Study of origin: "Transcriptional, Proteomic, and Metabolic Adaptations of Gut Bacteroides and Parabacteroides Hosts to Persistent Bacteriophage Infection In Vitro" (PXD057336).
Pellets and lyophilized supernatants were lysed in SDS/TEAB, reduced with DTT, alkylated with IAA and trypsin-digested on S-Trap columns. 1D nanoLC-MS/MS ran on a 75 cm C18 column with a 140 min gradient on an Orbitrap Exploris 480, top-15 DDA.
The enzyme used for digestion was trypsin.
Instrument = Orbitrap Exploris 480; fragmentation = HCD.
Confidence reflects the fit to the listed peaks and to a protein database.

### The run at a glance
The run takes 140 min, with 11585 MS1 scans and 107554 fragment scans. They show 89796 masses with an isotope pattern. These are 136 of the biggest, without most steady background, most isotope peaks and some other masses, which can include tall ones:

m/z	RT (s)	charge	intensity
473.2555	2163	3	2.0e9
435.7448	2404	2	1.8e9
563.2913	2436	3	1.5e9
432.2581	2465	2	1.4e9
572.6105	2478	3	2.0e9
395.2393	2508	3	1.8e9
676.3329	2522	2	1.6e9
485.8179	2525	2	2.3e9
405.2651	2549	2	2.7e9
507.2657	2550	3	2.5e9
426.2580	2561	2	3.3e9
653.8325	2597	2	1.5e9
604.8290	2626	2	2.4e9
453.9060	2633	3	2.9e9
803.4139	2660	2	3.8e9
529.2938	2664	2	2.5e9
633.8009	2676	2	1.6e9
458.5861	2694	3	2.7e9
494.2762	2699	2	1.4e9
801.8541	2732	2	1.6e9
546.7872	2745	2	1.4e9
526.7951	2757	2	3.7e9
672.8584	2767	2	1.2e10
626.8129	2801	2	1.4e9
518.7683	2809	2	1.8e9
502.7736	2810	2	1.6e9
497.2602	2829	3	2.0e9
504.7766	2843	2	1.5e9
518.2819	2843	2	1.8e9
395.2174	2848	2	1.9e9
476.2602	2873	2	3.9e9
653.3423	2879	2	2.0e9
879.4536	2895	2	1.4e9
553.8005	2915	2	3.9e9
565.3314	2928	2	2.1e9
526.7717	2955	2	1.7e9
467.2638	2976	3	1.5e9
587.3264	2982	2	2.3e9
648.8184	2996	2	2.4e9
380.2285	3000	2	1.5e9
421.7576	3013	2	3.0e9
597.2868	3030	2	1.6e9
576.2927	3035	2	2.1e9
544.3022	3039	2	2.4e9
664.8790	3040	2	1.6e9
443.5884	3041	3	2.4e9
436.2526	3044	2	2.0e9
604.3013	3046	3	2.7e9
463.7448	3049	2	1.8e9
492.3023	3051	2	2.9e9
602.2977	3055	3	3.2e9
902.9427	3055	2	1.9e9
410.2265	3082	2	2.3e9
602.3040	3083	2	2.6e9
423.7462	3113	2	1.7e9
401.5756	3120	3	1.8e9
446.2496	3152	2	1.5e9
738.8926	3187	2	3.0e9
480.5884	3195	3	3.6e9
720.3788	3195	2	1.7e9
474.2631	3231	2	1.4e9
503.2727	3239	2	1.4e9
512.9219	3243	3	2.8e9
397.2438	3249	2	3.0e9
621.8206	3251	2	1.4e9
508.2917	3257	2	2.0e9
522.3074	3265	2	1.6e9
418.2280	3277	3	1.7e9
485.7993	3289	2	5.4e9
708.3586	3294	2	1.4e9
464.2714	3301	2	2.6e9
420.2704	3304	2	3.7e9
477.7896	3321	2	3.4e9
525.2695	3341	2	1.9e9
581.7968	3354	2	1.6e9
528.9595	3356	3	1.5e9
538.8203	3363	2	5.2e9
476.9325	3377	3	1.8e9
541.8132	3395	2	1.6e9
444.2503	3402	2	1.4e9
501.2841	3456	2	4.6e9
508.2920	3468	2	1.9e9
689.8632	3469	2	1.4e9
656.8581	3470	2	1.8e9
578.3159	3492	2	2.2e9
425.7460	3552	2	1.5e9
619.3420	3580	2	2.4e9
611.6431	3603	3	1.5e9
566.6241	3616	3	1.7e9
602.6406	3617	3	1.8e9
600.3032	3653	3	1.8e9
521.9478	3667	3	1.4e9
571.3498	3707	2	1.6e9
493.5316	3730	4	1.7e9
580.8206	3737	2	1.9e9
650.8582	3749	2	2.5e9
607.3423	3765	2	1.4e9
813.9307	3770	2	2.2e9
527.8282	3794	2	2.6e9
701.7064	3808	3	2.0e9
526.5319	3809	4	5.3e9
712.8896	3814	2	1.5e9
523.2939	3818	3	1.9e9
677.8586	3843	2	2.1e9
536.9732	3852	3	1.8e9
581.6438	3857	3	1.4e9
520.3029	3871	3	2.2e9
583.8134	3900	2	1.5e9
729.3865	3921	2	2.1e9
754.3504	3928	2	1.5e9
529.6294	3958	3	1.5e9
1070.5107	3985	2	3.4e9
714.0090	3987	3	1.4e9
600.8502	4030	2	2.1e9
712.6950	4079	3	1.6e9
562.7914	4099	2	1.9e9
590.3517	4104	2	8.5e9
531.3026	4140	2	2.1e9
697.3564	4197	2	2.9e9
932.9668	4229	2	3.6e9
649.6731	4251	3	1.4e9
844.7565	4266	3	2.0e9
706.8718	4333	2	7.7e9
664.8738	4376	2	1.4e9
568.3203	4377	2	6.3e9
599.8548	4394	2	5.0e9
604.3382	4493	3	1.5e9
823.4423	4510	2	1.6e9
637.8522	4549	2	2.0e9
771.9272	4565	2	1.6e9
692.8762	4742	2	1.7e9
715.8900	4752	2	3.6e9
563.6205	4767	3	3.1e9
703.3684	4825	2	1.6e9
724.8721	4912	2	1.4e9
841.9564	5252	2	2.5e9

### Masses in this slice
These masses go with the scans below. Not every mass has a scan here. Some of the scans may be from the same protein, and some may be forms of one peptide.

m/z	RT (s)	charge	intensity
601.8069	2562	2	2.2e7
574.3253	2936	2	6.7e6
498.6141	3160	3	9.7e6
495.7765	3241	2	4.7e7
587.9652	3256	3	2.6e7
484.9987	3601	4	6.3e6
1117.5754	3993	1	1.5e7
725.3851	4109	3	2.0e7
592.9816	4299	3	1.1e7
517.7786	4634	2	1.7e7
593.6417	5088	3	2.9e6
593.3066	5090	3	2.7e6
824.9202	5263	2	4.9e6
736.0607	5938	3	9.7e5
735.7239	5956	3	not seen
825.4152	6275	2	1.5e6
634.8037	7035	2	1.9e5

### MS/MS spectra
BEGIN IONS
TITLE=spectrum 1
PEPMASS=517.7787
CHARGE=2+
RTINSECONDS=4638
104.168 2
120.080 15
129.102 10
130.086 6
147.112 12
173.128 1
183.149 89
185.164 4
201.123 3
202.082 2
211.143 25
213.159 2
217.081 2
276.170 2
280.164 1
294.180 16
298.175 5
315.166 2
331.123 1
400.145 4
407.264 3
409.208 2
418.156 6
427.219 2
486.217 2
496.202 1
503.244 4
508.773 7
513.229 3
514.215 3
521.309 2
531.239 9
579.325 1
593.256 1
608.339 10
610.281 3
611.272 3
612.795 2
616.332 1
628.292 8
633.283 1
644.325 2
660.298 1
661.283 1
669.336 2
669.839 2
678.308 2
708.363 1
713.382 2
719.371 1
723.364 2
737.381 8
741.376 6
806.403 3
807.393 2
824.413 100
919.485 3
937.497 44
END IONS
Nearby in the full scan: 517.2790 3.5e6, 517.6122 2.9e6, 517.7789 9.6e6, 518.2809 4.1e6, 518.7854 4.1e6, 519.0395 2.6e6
Annotation: imm(F) at 120.080 | y1-H2O at 129.102 | y1-NH3 at 130.086 | y1 at 147.112 | a2 at 173.128 | b2 at 201.123 | y2-H2O at 276.170 | SPL-H2O internal at 280.164 | y2 at 294.180 | SPL internal at 298.175 | ENS internal at 331.123 | y3 at 407.264 | y7-NH3++ at 409.208 | a5 at 503.244 | prec-H2O++ at 508.773 | b5-H2O at 513.229 | b5-NH3 at 514.215 | b5 at 531.239 | b6-H2O at 610.281 | b6-NH3 at 611.272 | b6 at 628.292 | a7 at 713.382 | b7-H2O at 723.364 | b7 at 741.376
Proposed sequence: SLENSPLFK
Estimated probability: 85%
Alternative assignments: PISVNYVDK 5%
The evidence is split between these peptides.

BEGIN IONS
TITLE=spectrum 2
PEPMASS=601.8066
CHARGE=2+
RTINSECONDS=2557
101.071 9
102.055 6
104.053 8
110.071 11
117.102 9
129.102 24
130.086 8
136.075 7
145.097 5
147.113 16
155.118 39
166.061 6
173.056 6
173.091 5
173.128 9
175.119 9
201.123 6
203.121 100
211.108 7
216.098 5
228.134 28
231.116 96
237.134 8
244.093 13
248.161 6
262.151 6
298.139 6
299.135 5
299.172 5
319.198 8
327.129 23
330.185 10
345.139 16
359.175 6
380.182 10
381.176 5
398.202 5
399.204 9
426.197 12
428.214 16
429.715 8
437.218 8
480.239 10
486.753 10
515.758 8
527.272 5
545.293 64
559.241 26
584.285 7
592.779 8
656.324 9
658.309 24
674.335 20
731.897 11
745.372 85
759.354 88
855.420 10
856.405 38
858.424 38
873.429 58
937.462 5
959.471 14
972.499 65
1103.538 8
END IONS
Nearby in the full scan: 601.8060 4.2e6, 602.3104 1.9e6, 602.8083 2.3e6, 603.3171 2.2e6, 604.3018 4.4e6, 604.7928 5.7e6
Annotation: imm(Q) at 101.071 | imm(E) at 102.055 | imm(M) at 104.053 | y1-H2O at 129.102 | y1-NH3 at 130.086 | AT-CO internal at 145.097 | y1 at 147.113 | AT internal at 173.091 | a2 at 203.121 | VQ internal at 228.134 | b2 at 231.116 | y2 at 248.161 | AEP internal at 298.139 | VQA internal at 299.172 | y3 at 319.198 | b3 at 330.185 | MVQ internal at 359.175 | QAEP internal at 426.197 | y8-H2O++ at 428.214 | y8++ at 437.218 | y9++ at 486.753 | y5 at 545.293 | y6-H2O at 656.324 | y6 at 674.335 | y7 at 745.372 | y8-H2O at 855.420 | y8-NH3 at 856.405 | y8 at 873.429 | y9 at 972.499 | y10 at 1103.538
Proposed sequence: VMVQAEPEATK
Estimated probability: 99%
Alternative assignments: -

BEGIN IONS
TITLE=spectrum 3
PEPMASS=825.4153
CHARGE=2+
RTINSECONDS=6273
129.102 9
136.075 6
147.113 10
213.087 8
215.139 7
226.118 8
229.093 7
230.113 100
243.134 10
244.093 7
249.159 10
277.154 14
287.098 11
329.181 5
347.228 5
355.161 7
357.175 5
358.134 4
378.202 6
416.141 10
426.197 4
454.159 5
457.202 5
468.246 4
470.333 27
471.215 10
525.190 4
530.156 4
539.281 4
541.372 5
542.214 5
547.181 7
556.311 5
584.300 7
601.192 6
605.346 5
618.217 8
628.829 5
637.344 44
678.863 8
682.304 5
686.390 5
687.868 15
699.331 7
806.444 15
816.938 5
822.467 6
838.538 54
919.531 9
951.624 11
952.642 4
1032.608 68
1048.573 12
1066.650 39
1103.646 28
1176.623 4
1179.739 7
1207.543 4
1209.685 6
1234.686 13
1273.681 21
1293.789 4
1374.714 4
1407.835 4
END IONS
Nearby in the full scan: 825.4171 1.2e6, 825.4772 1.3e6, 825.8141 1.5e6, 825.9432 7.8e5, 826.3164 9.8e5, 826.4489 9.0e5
Annotation: y1-H2O at 129.102 | y1 at 147.113 | b3 at 287.098 | y3 at 347.228 | b4 at 416.141 | b5-NH3 at 530.156 | b5 at 547.181 | b6-NH3 at 601.192 | b6 at 618.217 | PITQFV internal at 686.390 | y7 at 822.467 | y9 at 1032.608 | y10 at 1103.646 | y11 at 1234.686
Proposed sequence: NGDEMAPITQFVSIK
Estimated probability: 99%
Alternative assignments: -
Apparently also in the isolation window: IENNIDIPSLAPLIK/2 at m/z 825.48, with b2 at 243.134 | b3 at 357.175 | y4 at 470.333 | b4 at 471.215 | y5 at 541.372 | b5 at 584.300 | b6 at 699.331 | y8 at 838.538 | y9 at 951.624 | y10 at 1066.650 | y11 at 1179.739

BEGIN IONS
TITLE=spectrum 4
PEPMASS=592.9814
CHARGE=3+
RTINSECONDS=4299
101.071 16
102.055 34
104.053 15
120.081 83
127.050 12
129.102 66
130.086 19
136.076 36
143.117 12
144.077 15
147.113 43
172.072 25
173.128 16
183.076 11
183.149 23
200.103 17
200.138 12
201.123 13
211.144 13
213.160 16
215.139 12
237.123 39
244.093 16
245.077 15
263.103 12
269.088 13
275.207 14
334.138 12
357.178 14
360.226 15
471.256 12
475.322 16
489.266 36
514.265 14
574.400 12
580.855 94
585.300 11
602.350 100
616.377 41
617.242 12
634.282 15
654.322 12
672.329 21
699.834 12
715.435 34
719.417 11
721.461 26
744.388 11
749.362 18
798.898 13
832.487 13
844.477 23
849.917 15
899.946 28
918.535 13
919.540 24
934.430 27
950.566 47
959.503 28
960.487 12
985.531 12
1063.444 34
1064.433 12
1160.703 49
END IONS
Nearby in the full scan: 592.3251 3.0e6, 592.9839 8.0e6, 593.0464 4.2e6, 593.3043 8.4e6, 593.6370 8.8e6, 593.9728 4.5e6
Annotation: imm(Q) at 101.071 | imm(E) at 102.055 | imm(M) at 104.053 | imm(F) at 120.081 | y1-H2O at 129.102 | y1-NH3 at 130.086 | a2 at 144.077 | y1 at 147.113 | b2 at 172.072 | b3-NH3 at 269.088 | y2 at 275.207 | y4 at 475.322 | y10++ at 580.855 | y11++ at 616.377 | y6 at 721.461 | y7-NH3 at 832.487 | y8 at 950.566 | y10 at 1160.703
Proposed sequence: NGNEMAPITQFVSIKK
Estimated probability: 99%
Alternative assignments: -
Apparently also in the isolation window: AKGQEASFDEILENVK/3 at m/z 593.30, with b2 at 200.138 | y3 at 360.226 | y4 at 489.266 | b5 at 514.265 | b6 at 585.300 | y5 at 602.350 | b7 at 672.329 | y6 at 715.435 | y7 at 844.477 | b9 at 934.430 | y8 at 959.503

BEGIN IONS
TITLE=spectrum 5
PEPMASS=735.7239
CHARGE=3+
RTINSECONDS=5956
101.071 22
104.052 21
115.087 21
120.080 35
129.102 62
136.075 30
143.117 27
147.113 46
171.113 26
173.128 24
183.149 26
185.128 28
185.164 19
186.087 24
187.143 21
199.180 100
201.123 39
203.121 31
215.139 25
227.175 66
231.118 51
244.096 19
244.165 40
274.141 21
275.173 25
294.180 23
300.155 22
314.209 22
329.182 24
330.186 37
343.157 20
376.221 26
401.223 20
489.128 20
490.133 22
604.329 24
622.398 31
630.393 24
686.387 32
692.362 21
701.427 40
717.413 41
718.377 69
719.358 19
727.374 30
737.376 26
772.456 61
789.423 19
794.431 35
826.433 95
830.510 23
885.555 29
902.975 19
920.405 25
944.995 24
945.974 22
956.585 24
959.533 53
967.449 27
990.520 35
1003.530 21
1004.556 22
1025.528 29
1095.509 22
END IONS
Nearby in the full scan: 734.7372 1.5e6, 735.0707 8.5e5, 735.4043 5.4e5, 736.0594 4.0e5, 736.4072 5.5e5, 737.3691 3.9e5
Annotation: imm(Q) at 101.071 | imm(M) at 104.052 | y1-H2O at 129.102 | imm(Y) at 136.075 | y1 at 147.113 | y2-NH3 at 201.123 | a2 at 203.121 | b2 at 231.118 | AEV internal at 300.155 | b3 at 330.186 | b4 at 401.223 | y6 at 630.393 | y7 at 701.427 | y8 at 772.456 | y9 at 885.555 | y19++ at 902.975 | y10 at 956.585
Proposed sequence: VMVAPASGYTSGQALAAIAEVAK
Estimated probability: 80%
Alternative assignments: VMVAPASGYTSGQALAALAEVAK 10%
I/L variants: identical fragment masses.

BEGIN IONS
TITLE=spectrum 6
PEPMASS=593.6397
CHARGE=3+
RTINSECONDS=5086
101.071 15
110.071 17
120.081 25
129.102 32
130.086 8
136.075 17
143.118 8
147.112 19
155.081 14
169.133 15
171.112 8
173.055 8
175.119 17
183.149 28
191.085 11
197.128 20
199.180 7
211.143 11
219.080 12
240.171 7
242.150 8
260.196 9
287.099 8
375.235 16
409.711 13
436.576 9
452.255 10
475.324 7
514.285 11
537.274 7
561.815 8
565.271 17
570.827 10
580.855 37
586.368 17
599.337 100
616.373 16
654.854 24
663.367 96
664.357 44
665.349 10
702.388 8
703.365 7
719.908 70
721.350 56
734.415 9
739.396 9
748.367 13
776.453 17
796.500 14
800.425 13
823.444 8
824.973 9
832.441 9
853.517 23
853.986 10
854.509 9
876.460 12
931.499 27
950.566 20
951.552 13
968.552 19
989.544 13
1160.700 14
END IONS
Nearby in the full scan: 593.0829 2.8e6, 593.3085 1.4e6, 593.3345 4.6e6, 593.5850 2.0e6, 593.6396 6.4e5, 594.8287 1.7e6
Annotation: imm(Q) at 101.071 | imm(F) at 120.081 | y1-H2O at 129.102 | y1-NH3 at 130.086 | y1 at 147.112 | b2 at 173.055 | y4 at 475.324 | y10++ at 580.855 | y11++ at 616.373 | y15++ at 832.441 | y8 at 950.566 | y10 at 1160.700
Proposed sequence: N[Deamidated]GDEMAPITQFVSIKK
Estimated probability: 75%
Alternative assignments: NGDEMAPITQFVSIKK with an M+1 precursor 10%
The extra dalton could be deamidation or an isotope peak.

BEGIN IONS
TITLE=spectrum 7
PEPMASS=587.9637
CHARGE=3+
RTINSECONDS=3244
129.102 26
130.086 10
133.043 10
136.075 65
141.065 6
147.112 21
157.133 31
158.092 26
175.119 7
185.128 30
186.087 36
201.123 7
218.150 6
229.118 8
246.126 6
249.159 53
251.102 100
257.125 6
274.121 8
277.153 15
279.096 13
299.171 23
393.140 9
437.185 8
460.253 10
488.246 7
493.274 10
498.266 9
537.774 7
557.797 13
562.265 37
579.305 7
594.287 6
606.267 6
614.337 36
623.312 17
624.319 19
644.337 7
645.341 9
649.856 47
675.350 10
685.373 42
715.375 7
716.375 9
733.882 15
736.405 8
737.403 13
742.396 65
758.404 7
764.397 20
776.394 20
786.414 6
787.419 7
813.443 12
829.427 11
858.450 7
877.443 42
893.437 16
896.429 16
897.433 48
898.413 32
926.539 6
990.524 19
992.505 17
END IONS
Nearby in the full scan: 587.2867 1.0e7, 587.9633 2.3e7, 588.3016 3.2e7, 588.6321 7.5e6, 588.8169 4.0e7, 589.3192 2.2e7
Annotation: y1-H2O at 129.102 | y1-NH3 at 130.086 | imm(Y) at 136.075 | y1 at 147.112 | y2-NH3 at 201.123 | y2 at 218.150 | a2 at 251.102 | NAA internal at 257.125 | b2 at 279.096 | b3 at 393.140 | y9++ at 493.274 | y10++ at 557.797 | y11++ at 614.337 | y12++ at 649.856 | y13++ at 685.373 | y14-NH3++ at 733.882 | y14++ at 742.396 | y7 at 758.404
Proposed sequence: DYNAALEARPEINSAK
Estimated probability: 99%
Alternative assignments: -
Apparently also in the isolation window: YIC[Carbamidomethyl]IYGGAQK/2 at m/z 586.79, with b2 at 277.153 | b3 at 437.185 | y5 at 460.253 | y6 at 623.312 | y8 at 896.429 | b8 at 898.413

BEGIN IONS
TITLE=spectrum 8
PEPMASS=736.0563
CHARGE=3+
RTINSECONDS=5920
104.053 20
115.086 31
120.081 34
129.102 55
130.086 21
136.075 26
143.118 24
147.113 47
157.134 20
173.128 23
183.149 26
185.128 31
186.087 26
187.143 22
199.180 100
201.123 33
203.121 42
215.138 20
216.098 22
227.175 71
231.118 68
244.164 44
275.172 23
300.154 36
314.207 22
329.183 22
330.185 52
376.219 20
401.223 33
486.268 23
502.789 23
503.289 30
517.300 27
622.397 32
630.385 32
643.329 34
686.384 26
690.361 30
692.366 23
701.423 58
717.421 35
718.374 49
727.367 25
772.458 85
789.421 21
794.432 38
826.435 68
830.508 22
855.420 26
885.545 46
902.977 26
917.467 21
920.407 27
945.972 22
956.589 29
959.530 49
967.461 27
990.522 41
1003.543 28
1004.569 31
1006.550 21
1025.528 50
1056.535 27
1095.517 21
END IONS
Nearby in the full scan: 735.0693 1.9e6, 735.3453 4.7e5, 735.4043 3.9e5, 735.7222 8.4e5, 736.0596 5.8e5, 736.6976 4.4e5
Annotation: imm(M) at 104.053 | y1-H2O at 129.102 | y1-NH3 at 130.086 | imm(Y) at 136.075 | y1 at 147.113 | y2-NH3 at 201.123 | a2 at 203.121 | ASG internal at 216.098 | b2 at 231.118 | AEV internal at 300.154 | b3 at 330.185 | b4 at 401.223 | y5 at 517.300 | y6 at 630.385 | y7 at 701.423 | y8 at 772.458 | y9 at 885.545 | y19++ at 902.977 | y10 at 956.589
Proposed sequence: VMVAPASGYTSGQALAAIAEVAK with an M+1 precursor
Estimated probability: 80%
Alternative assignments: VMVAPASGYTSGQALAALAEVAK with an M+1 precursor 10%
I/L variants: identical fragment masses.

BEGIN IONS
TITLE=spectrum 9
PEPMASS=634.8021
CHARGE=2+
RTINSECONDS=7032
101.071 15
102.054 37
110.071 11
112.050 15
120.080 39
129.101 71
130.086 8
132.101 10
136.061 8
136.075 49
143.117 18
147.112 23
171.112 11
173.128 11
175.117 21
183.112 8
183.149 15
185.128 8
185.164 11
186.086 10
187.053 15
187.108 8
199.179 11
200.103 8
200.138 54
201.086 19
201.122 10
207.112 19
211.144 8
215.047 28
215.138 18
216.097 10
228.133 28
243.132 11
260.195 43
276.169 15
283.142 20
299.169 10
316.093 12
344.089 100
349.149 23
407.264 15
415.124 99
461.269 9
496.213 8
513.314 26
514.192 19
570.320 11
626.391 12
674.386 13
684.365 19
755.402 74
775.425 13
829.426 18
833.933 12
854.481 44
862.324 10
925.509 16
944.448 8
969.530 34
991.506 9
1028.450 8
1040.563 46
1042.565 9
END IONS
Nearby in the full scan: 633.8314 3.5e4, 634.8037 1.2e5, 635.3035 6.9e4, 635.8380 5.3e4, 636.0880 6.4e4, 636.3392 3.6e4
Annotation: imm(E) at 102.054 | imm(F) at 120.080 | y1 at 132.101 | imm(Y) at 136.075 | AV-CO internal at 143.117 | AV internal at 171.112 | AN internal at 186.086 | a2 at 187.053 | AE internal at 201.086 | b2 at 215.047 | y2 at 260.195 | FK internal at 276.169 | a3 at 316.093 | b3 at 344.089 | ANY internal at 349.149 | y3 at 407.264 | b4 at 415.124 | ANYF internal at 496.213 | b5 at 514.192 | y4 at 570.320 | y5 at 684.365 | y6 at 755.402 | y7 at 854.481 | b8 at 862.324 | y8 at 925.509
Proposed sequence: C[Pyro-carbamidomethyl]AEAVANYFKL
Estimated probability: 75%
Alternative assignments: -

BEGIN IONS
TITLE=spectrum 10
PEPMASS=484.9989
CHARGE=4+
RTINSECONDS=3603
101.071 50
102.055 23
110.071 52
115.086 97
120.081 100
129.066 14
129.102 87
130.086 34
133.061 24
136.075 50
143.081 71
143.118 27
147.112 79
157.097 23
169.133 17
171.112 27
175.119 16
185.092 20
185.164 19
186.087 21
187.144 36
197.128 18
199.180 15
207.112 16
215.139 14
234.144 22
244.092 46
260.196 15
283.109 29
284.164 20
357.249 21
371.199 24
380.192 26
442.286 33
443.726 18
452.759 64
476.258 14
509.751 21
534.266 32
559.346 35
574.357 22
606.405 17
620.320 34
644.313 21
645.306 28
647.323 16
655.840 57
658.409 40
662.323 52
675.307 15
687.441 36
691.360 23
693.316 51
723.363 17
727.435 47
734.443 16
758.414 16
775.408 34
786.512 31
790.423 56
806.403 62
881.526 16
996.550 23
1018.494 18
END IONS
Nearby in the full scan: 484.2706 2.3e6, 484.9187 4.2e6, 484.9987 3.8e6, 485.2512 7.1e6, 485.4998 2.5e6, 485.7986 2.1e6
Annotation: imm(Q) at 101.071 | imm(E) at 102.055 | imm(H) at 110.071 | y1-H2O at 129.102 | y1-NH3 at 130.086 | imm(Y) at 136.075 | y1 at 147.112 | a2 at 215.139 | y2 at 234.144 | y3 at 371.199 | b3 at 380.192 | y7-NH3++ at 443.726 | y8++ at 509.751 | y4 at 534.266 | y5-H2O at 644.313 | y5 at 662.323 | b6-H2O at 675.307 | b6 at 693.316 | y6 at 775.408 | b7 at 806.403 | y8 at 1018.494
Proposed sequence: LEHPSELIDQIQYHSK
Estimated probability: 99%
Alternative assignments: -

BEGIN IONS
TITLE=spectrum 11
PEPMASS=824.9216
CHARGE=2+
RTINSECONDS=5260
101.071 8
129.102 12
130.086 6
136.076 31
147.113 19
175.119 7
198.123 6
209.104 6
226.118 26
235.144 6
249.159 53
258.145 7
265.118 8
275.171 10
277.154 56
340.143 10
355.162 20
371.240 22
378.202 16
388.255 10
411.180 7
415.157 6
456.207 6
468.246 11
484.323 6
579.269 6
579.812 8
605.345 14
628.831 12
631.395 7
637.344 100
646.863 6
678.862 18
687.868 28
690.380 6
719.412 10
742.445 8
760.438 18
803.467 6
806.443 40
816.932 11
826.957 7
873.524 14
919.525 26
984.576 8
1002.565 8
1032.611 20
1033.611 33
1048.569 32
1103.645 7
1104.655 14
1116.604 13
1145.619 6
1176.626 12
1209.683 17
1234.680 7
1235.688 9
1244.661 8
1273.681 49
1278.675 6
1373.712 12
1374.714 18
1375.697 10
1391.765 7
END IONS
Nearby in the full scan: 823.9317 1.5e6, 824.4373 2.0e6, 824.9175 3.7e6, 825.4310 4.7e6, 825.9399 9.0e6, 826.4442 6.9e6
Annotation: imm(Q) at 101.071 | y1-H2O at 129.102 | y1-NH3 at 130.086 | y1 at 147.113 | b4 at 415.157 | y9 at 1032.611 | y10 at 1103.645 | y11 at 1234.680 | y11 isotope at 1235.688
Proposed sequence: NGNEMAPITQFVSIK
Estimated probability: 90%
Alternative assignments: -

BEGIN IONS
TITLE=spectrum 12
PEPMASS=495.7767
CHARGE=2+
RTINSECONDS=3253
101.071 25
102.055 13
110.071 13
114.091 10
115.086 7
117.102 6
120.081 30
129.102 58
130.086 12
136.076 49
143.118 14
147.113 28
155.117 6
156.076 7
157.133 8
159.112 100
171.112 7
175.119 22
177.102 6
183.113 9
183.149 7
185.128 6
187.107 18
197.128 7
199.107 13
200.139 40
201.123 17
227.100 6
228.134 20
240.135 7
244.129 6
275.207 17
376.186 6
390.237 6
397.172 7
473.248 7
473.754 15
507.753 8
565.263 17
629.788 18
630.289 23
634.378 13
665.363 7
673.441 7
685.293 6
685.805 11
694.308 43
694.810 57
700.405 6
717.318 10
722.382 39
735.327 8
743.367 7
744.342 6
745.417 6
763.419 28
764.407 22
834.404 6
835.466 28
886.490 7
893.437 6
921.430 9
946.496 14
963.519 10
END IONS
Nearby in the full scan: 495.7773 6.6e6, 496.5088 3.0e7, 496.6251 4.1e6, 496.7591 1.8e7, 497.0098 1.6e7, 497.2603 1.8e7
Annotation: imm(E) at 102.055 | y1-H2O at 129.102 | y1-NH3 at 130.086 | y1 at 147.113 | a2 at 200.139 | b2 at 228.134 | y6 at 634.378 | y7-H2O at 745.417 | y7 at 763.419
Proposed sequence: NLESLSSIK
Estimated probability: 90%
Alternative assignments: -
Apparently also in the isolation window: SVEKDGYAAVQLGFQDKK/4 at m/z 496.51, with b2 at 187.107 | y2 at 275.207 | y3 at 390.237 | y5 at 665.363 | y6 at 722.382 | y7 at 835.466 | b9 at 921.430

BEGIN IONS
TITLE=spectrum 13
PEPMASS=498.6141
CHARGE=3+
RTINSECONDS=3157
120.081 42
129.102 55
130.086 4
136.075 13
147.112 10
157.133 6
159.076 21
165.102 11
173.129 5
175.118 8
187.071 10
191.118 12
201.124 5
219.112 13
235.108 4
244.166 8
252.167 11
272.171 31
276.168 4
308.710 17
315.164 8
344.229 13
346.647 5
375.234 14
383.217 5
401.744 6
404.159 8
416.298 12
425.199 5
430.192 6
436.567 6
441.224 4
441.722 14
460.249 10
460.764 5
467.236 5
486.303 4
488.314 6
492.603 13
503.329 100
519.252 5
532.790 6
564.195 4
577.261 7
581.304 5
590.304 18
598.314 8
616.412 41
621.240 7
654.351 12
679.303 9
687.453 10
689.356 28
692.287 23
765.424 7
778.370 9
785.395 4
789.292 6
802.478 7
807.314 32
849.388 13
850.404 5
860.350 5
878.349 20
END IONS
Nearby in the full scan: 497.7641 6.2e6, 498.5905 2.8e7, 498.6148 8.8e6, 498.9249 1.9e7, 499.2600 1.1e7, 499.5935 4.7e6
Annotation: imm(F) at 120.081 | y1-H2O at 129.102 | y1-NH3 at 130.086 | y1 at 147.112 | b3++ at 219.112 | y4++ at 252.167 | y5++ at 308.710 | y3 at 416.298 | y4-NH3 at 486.303 | y4 at 503.329 | y5 at 616.412
Proposed sequence: [Acetyl]-EKHFFFISLRK
Estimated probability: 40%
Alternative assignments: EK[Acetyl]HFFFISLRK 5%
The fragments leave the site open.

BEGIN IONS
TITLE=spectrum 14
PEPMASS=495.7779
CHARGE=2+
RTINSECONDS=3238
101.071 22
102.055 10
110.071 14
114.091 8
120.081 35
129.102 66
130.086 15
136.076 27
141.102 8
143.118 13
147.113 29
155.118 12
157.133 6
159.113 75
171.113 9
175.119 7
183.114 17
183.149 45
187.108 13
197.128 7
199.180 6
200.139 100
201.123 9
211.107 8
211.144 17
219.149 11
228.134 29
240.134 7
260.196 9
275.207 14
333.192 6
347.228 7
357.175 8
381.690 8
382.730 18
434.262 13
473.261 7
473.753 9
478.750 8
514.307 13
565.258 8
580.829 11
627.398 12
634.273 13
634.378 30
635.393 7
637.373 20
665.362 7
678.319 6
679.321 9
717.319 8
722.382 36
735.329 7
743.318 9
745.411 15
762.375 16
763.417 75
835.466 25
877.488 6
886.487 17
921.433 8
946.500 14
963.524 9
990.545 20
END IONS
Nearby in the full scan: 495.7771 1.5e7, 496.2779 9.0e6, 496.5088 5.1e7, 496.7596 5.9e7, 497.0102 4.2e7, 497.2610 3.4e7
Same precursor as scan 12 and at about the same time. The peaks in common include scan 12's b2, y1, y6 and y7.
Annotation: imm(E) at 102.055 | y1-H2O at 129.102 | y1-NH3 at 130.086 | y1 at 147.113 | a2 at 200.139 | b2-NH3 at 211.107 | b2 at 228.134 | y2 at 260.196 | y3 at 347.228 | b3 at 357.175 | y4 at 434.262 | y6 at 634.378 | y7-H2O at 745.411 | y7 at 763.417 | prec at 990.545
Proposed sequence: NLESLSSIK
Estimated probability: 99%
Alternative assignments: -
Apparently also in the isolation window: SVEKDGYAAVQLGFQDKK/4 at m/z 496.51, with b2 at 187.108 | y2 at 275.207 | y5 at 665.362 | y6 at 722.382 | y7 at 835.466 | b9 at 921.433 | y8 at 963.524

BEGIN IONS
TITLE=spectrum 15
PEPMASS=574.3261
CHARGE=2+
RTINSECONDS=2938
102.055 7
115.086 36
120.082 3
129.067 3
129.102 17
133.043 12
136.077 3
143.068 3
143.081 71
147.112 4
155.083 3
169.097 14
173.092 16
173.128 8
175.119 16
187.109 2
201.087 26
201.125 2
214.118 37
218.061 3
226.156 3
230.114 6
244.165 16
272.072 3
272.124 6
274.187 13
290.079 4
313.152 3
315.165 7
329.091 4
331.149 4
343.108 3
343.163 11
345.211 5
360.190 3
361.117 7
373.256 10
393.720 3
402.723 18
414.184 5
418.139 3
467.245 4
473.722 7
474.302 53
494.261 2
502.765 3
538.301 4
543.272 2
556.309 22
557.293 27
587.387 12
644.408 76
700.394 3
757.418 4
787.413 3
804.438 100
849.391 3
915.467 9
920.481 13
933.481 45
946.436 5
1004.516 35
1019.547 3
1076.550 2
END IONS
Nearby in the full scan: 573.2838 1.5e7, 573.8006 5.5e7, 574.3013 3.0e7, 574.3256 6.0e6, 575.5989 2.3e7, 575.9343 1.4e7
Annotation: imm(Y) at 136.077 | y1 at 175.119 | y6 at 700.394 | y7 at 757.418 | y8 at 920.481 | y9 at 1019.547
Proposed sequence: KVYGPDIISR
Estimated probability: 90%
Alternative assignments: -
Apparently also in the isolation window: AAAEC[Carbamidomethyl]GITVVR/2 at m/z 573.80, with b2 at 143.081 | b3 at 214.118 | y2 at 274.187 | b4 at 343.163 | y3 at 373.256 | y4 at 474.302 | y5 at 587.387 | y6 at 644.408 | y7 at 804.438 | y8 at 933.481 | y9 at 1004.516

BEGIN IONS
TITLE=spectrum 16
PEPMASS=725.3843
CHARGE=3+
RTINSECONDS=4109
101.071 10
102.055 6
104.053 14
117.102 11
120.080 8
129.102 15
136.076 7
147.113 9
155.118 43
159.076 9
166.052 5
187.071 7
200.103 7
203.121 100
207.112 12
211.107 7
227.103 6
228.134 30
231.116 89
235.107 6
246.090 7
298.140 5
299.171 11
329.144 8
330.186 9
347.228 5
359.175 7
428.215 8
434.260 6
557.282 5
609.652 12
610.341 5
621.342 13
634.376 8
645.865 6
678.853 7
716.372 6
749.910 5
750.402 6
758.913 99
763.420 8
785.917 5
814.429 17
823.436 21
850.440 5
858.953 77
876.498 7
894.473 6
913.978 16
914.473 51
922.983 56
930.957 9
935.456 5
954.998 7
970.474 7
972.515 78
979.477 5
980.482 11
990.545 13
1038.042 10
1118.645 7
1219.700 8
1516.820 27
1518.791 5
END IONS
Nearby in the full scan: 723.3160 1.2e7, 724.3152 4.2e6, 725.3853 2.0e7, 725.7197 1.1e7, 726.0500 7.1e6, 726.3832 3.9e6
Relative to scan 2, the neutral mass is about 971.53 Da heavier. Recurring here: that scan's b2, b3 and y1. Shifted by that mass, divided by the ion's charge: scan 2's y2 to 1219.700 (y11 here), y5 to 1516.820 (y14 here), y8++ to 922.983 (y17++ here), y9++ to 972.515 (y18++ here).
Annotation: imm(Q) at 101.071 | imm(E) at 102.055 | imm(M) at 104.053 | y1-H2O at 129.102 | y1 at 147.113 | QA internal at 200.103 | a2 at 203.121 | EP internal at 227.103 | VQ internal at 228.134 | b2 at 231.116 | AEP internal at 298.140 | VQA internal at 299.171 | QAE internal at 329.144 | b3 at 330.186 | y3 at 347.228 | MVQ internal at 359.175 | VQAE internal at 428.215 | y4 at 434.260 | y11++ at 610.341 | y6 at 634.376 | y12++ at 645.865 | y14-H2O++ at 749.910 | y14-NH3++ at 750.402 | y14++ at 758.913 | y7 at 763.420 | y15-H2O++ at 814.429 | y15++ at 823.436 | y16-NH3++ at 850.440 | y16++ at 858.953 | y8 at 876.498 | y17-H2O++ at 913.978 | y17++ at 922.983 | y18++ at 972.515 | y9 at 990.545 | y19++ at 1038.042 | y10 at 1118.645 | y11 at 1219.700 | y14 at 1516.820
Proposed sequence: VMVQAEPEATKNLESLSSIK
Estimated probability: 99%
Alternative assignments: -

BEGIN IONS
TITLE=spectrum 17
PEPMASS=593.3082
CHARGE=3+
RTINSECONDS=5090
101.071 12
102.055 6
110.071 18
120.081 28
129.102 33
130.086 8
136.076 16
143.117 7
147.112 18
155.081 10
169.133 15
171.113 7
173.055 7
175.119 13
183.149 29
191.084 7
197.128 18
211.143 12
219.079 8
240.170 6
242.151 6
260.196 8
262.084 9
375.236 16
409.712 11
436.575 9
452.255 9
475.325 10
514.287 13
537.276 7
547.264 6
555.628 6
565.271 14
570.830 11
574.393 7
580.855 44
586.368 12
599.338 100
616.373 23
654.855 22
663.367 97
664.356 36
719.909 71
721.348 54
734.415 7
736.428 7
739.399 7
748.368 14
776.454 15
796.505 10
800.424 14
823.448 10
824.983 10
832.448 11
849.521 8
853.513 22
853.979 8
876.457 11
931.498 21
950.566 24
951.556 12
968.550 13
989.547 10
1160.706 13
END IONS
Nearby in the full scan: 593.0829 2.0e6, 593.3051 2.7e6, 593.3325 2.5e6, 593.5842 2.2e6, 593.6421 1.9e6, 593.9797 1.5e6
Relative to scan 3, the neutral mass is about 128.09 Da heavier. The peaks in common include scan 3's y1. Moved by the same mass: scan 3's y3 to 475.325 (y4 here), y7 to 950.566 (y8 here), y9 to 1160.706 (y10 here).
Annotation: imm(Q) at 101.071 | imm(E) at 102.055 | imm(F) at 120.081 | y1-H2O at 129.102 | y1-NH3 at 130.086 | y1 at 147.112 | y4 at 475.325 | y5 at 574.393 | y10++ at 580.855 | y11++ at 616.373 | y15++ at 832.448 | y7 at 849.521 | y8 at 950.566 | y10 at 1160.706
Proposed sequence: NGDEMAPITQFVSIKK
Estimated probability: 99%
Alternative assignments: -
Apparently also in the isolation window: LGHADAVGPILQGIARPVNDLSR/4 at m/z 593.08, with b2 at 171.113 | y1 at 175.119 | y3 at 375.236 | b6 at 565.271 | y7 at 800.424 | b10 at 931.498

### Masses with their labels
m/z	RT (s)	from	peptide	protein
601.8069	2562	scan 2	VMVQAEPEATK	Efflux pump membrane transporter BepE (A0A6N2X0J3)
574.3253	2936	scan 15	KVYGPDIISR	Efflux pump membrane transporter BepE (A0A6N2X0J3)
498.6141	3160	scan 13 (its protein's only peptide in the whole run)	[Acetyl]-EKHFFFISLRK (only a guess)	TonB-dependent receptor (A0AAW6F2M6), if the peptide is right (rests on one peptide)
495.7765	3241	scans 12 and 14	NLESLSSIK	Efflux pump membrane transporter BepE (A0A6N2X0J3)
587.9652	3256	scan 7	DYNAALEARPEINSAK	Efflux pump membrane transporter BepE (A0A6N2X0J3)
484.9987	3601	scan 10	LEHPSELIDQIQYHSK	FAD-binding protein (A0AB37MD67)
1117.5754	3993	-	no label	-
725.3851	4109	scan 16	VMVQAEPEATKNLESLSSIK	Efflux pump membrane transporter BepE (A0A6N2X0J3)
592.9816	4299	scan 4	NGNEMAPITQFVSIKK	Efflux pump membrane transporter BepE (A0A6N2X0J3)
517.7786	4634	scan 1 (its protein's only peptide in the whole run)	SLENSPLFK	Tetratricopeptide repeat protein (A0A6I0S2X9) (rests on one peptide)
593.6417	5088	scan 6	N[Deamidated]GDEMAPITQFVSIKK (uncertain)	Efflux pump membrane transporter BepE (A0A6N2X0J3) (or a close relative)
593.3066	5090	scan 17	NGDEMAPITQFVSIKK	Efflux pump membrane transporter BepE (A0A6N2X0J3) (or a close relative)
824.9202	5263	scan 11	NGNEMAPITQFVSIK	Efflux pump membrane transporter BepE (A0A6N2X0J3)
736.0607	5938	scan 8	VMVAPASGYTSGQALAAIAEVAK with an M+1 precursor (I or L uncertain)	Efflux pump membrane transporter BepE (A0A6N2X0J3)
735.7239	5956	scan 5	VMVAPASGYTSGQALAAIAEVAK (I or L uncertain)	Efflux pump membrane transporter BepE (A0A6N2X0J3)
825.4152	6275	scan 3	NGDEMAPITQFVSIK	Efflux pump membrane transporter BepE (A0A6N2X0J3) (or a close relative)
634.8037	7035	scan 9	C[Pyro-carbamidomethyl]AEAVANYFKL (uncertain)	FAD-binding protein (A0AB37MD67), if the peptide is right

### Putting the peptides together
- Scans 2, 3, 4, 5, 6, 7, 8, 11, 12, 14, 15, 16 and 17: 10 peptides of Efflux pump membrane transporter BepE (bepE_5, A0A6N2X0J3, Bacteroides intestinalis). These scans cover residues 700-715, 769-788, 791-815 and 824-846 of its 1070 residues. 2 of the peptides could also come from a close relative.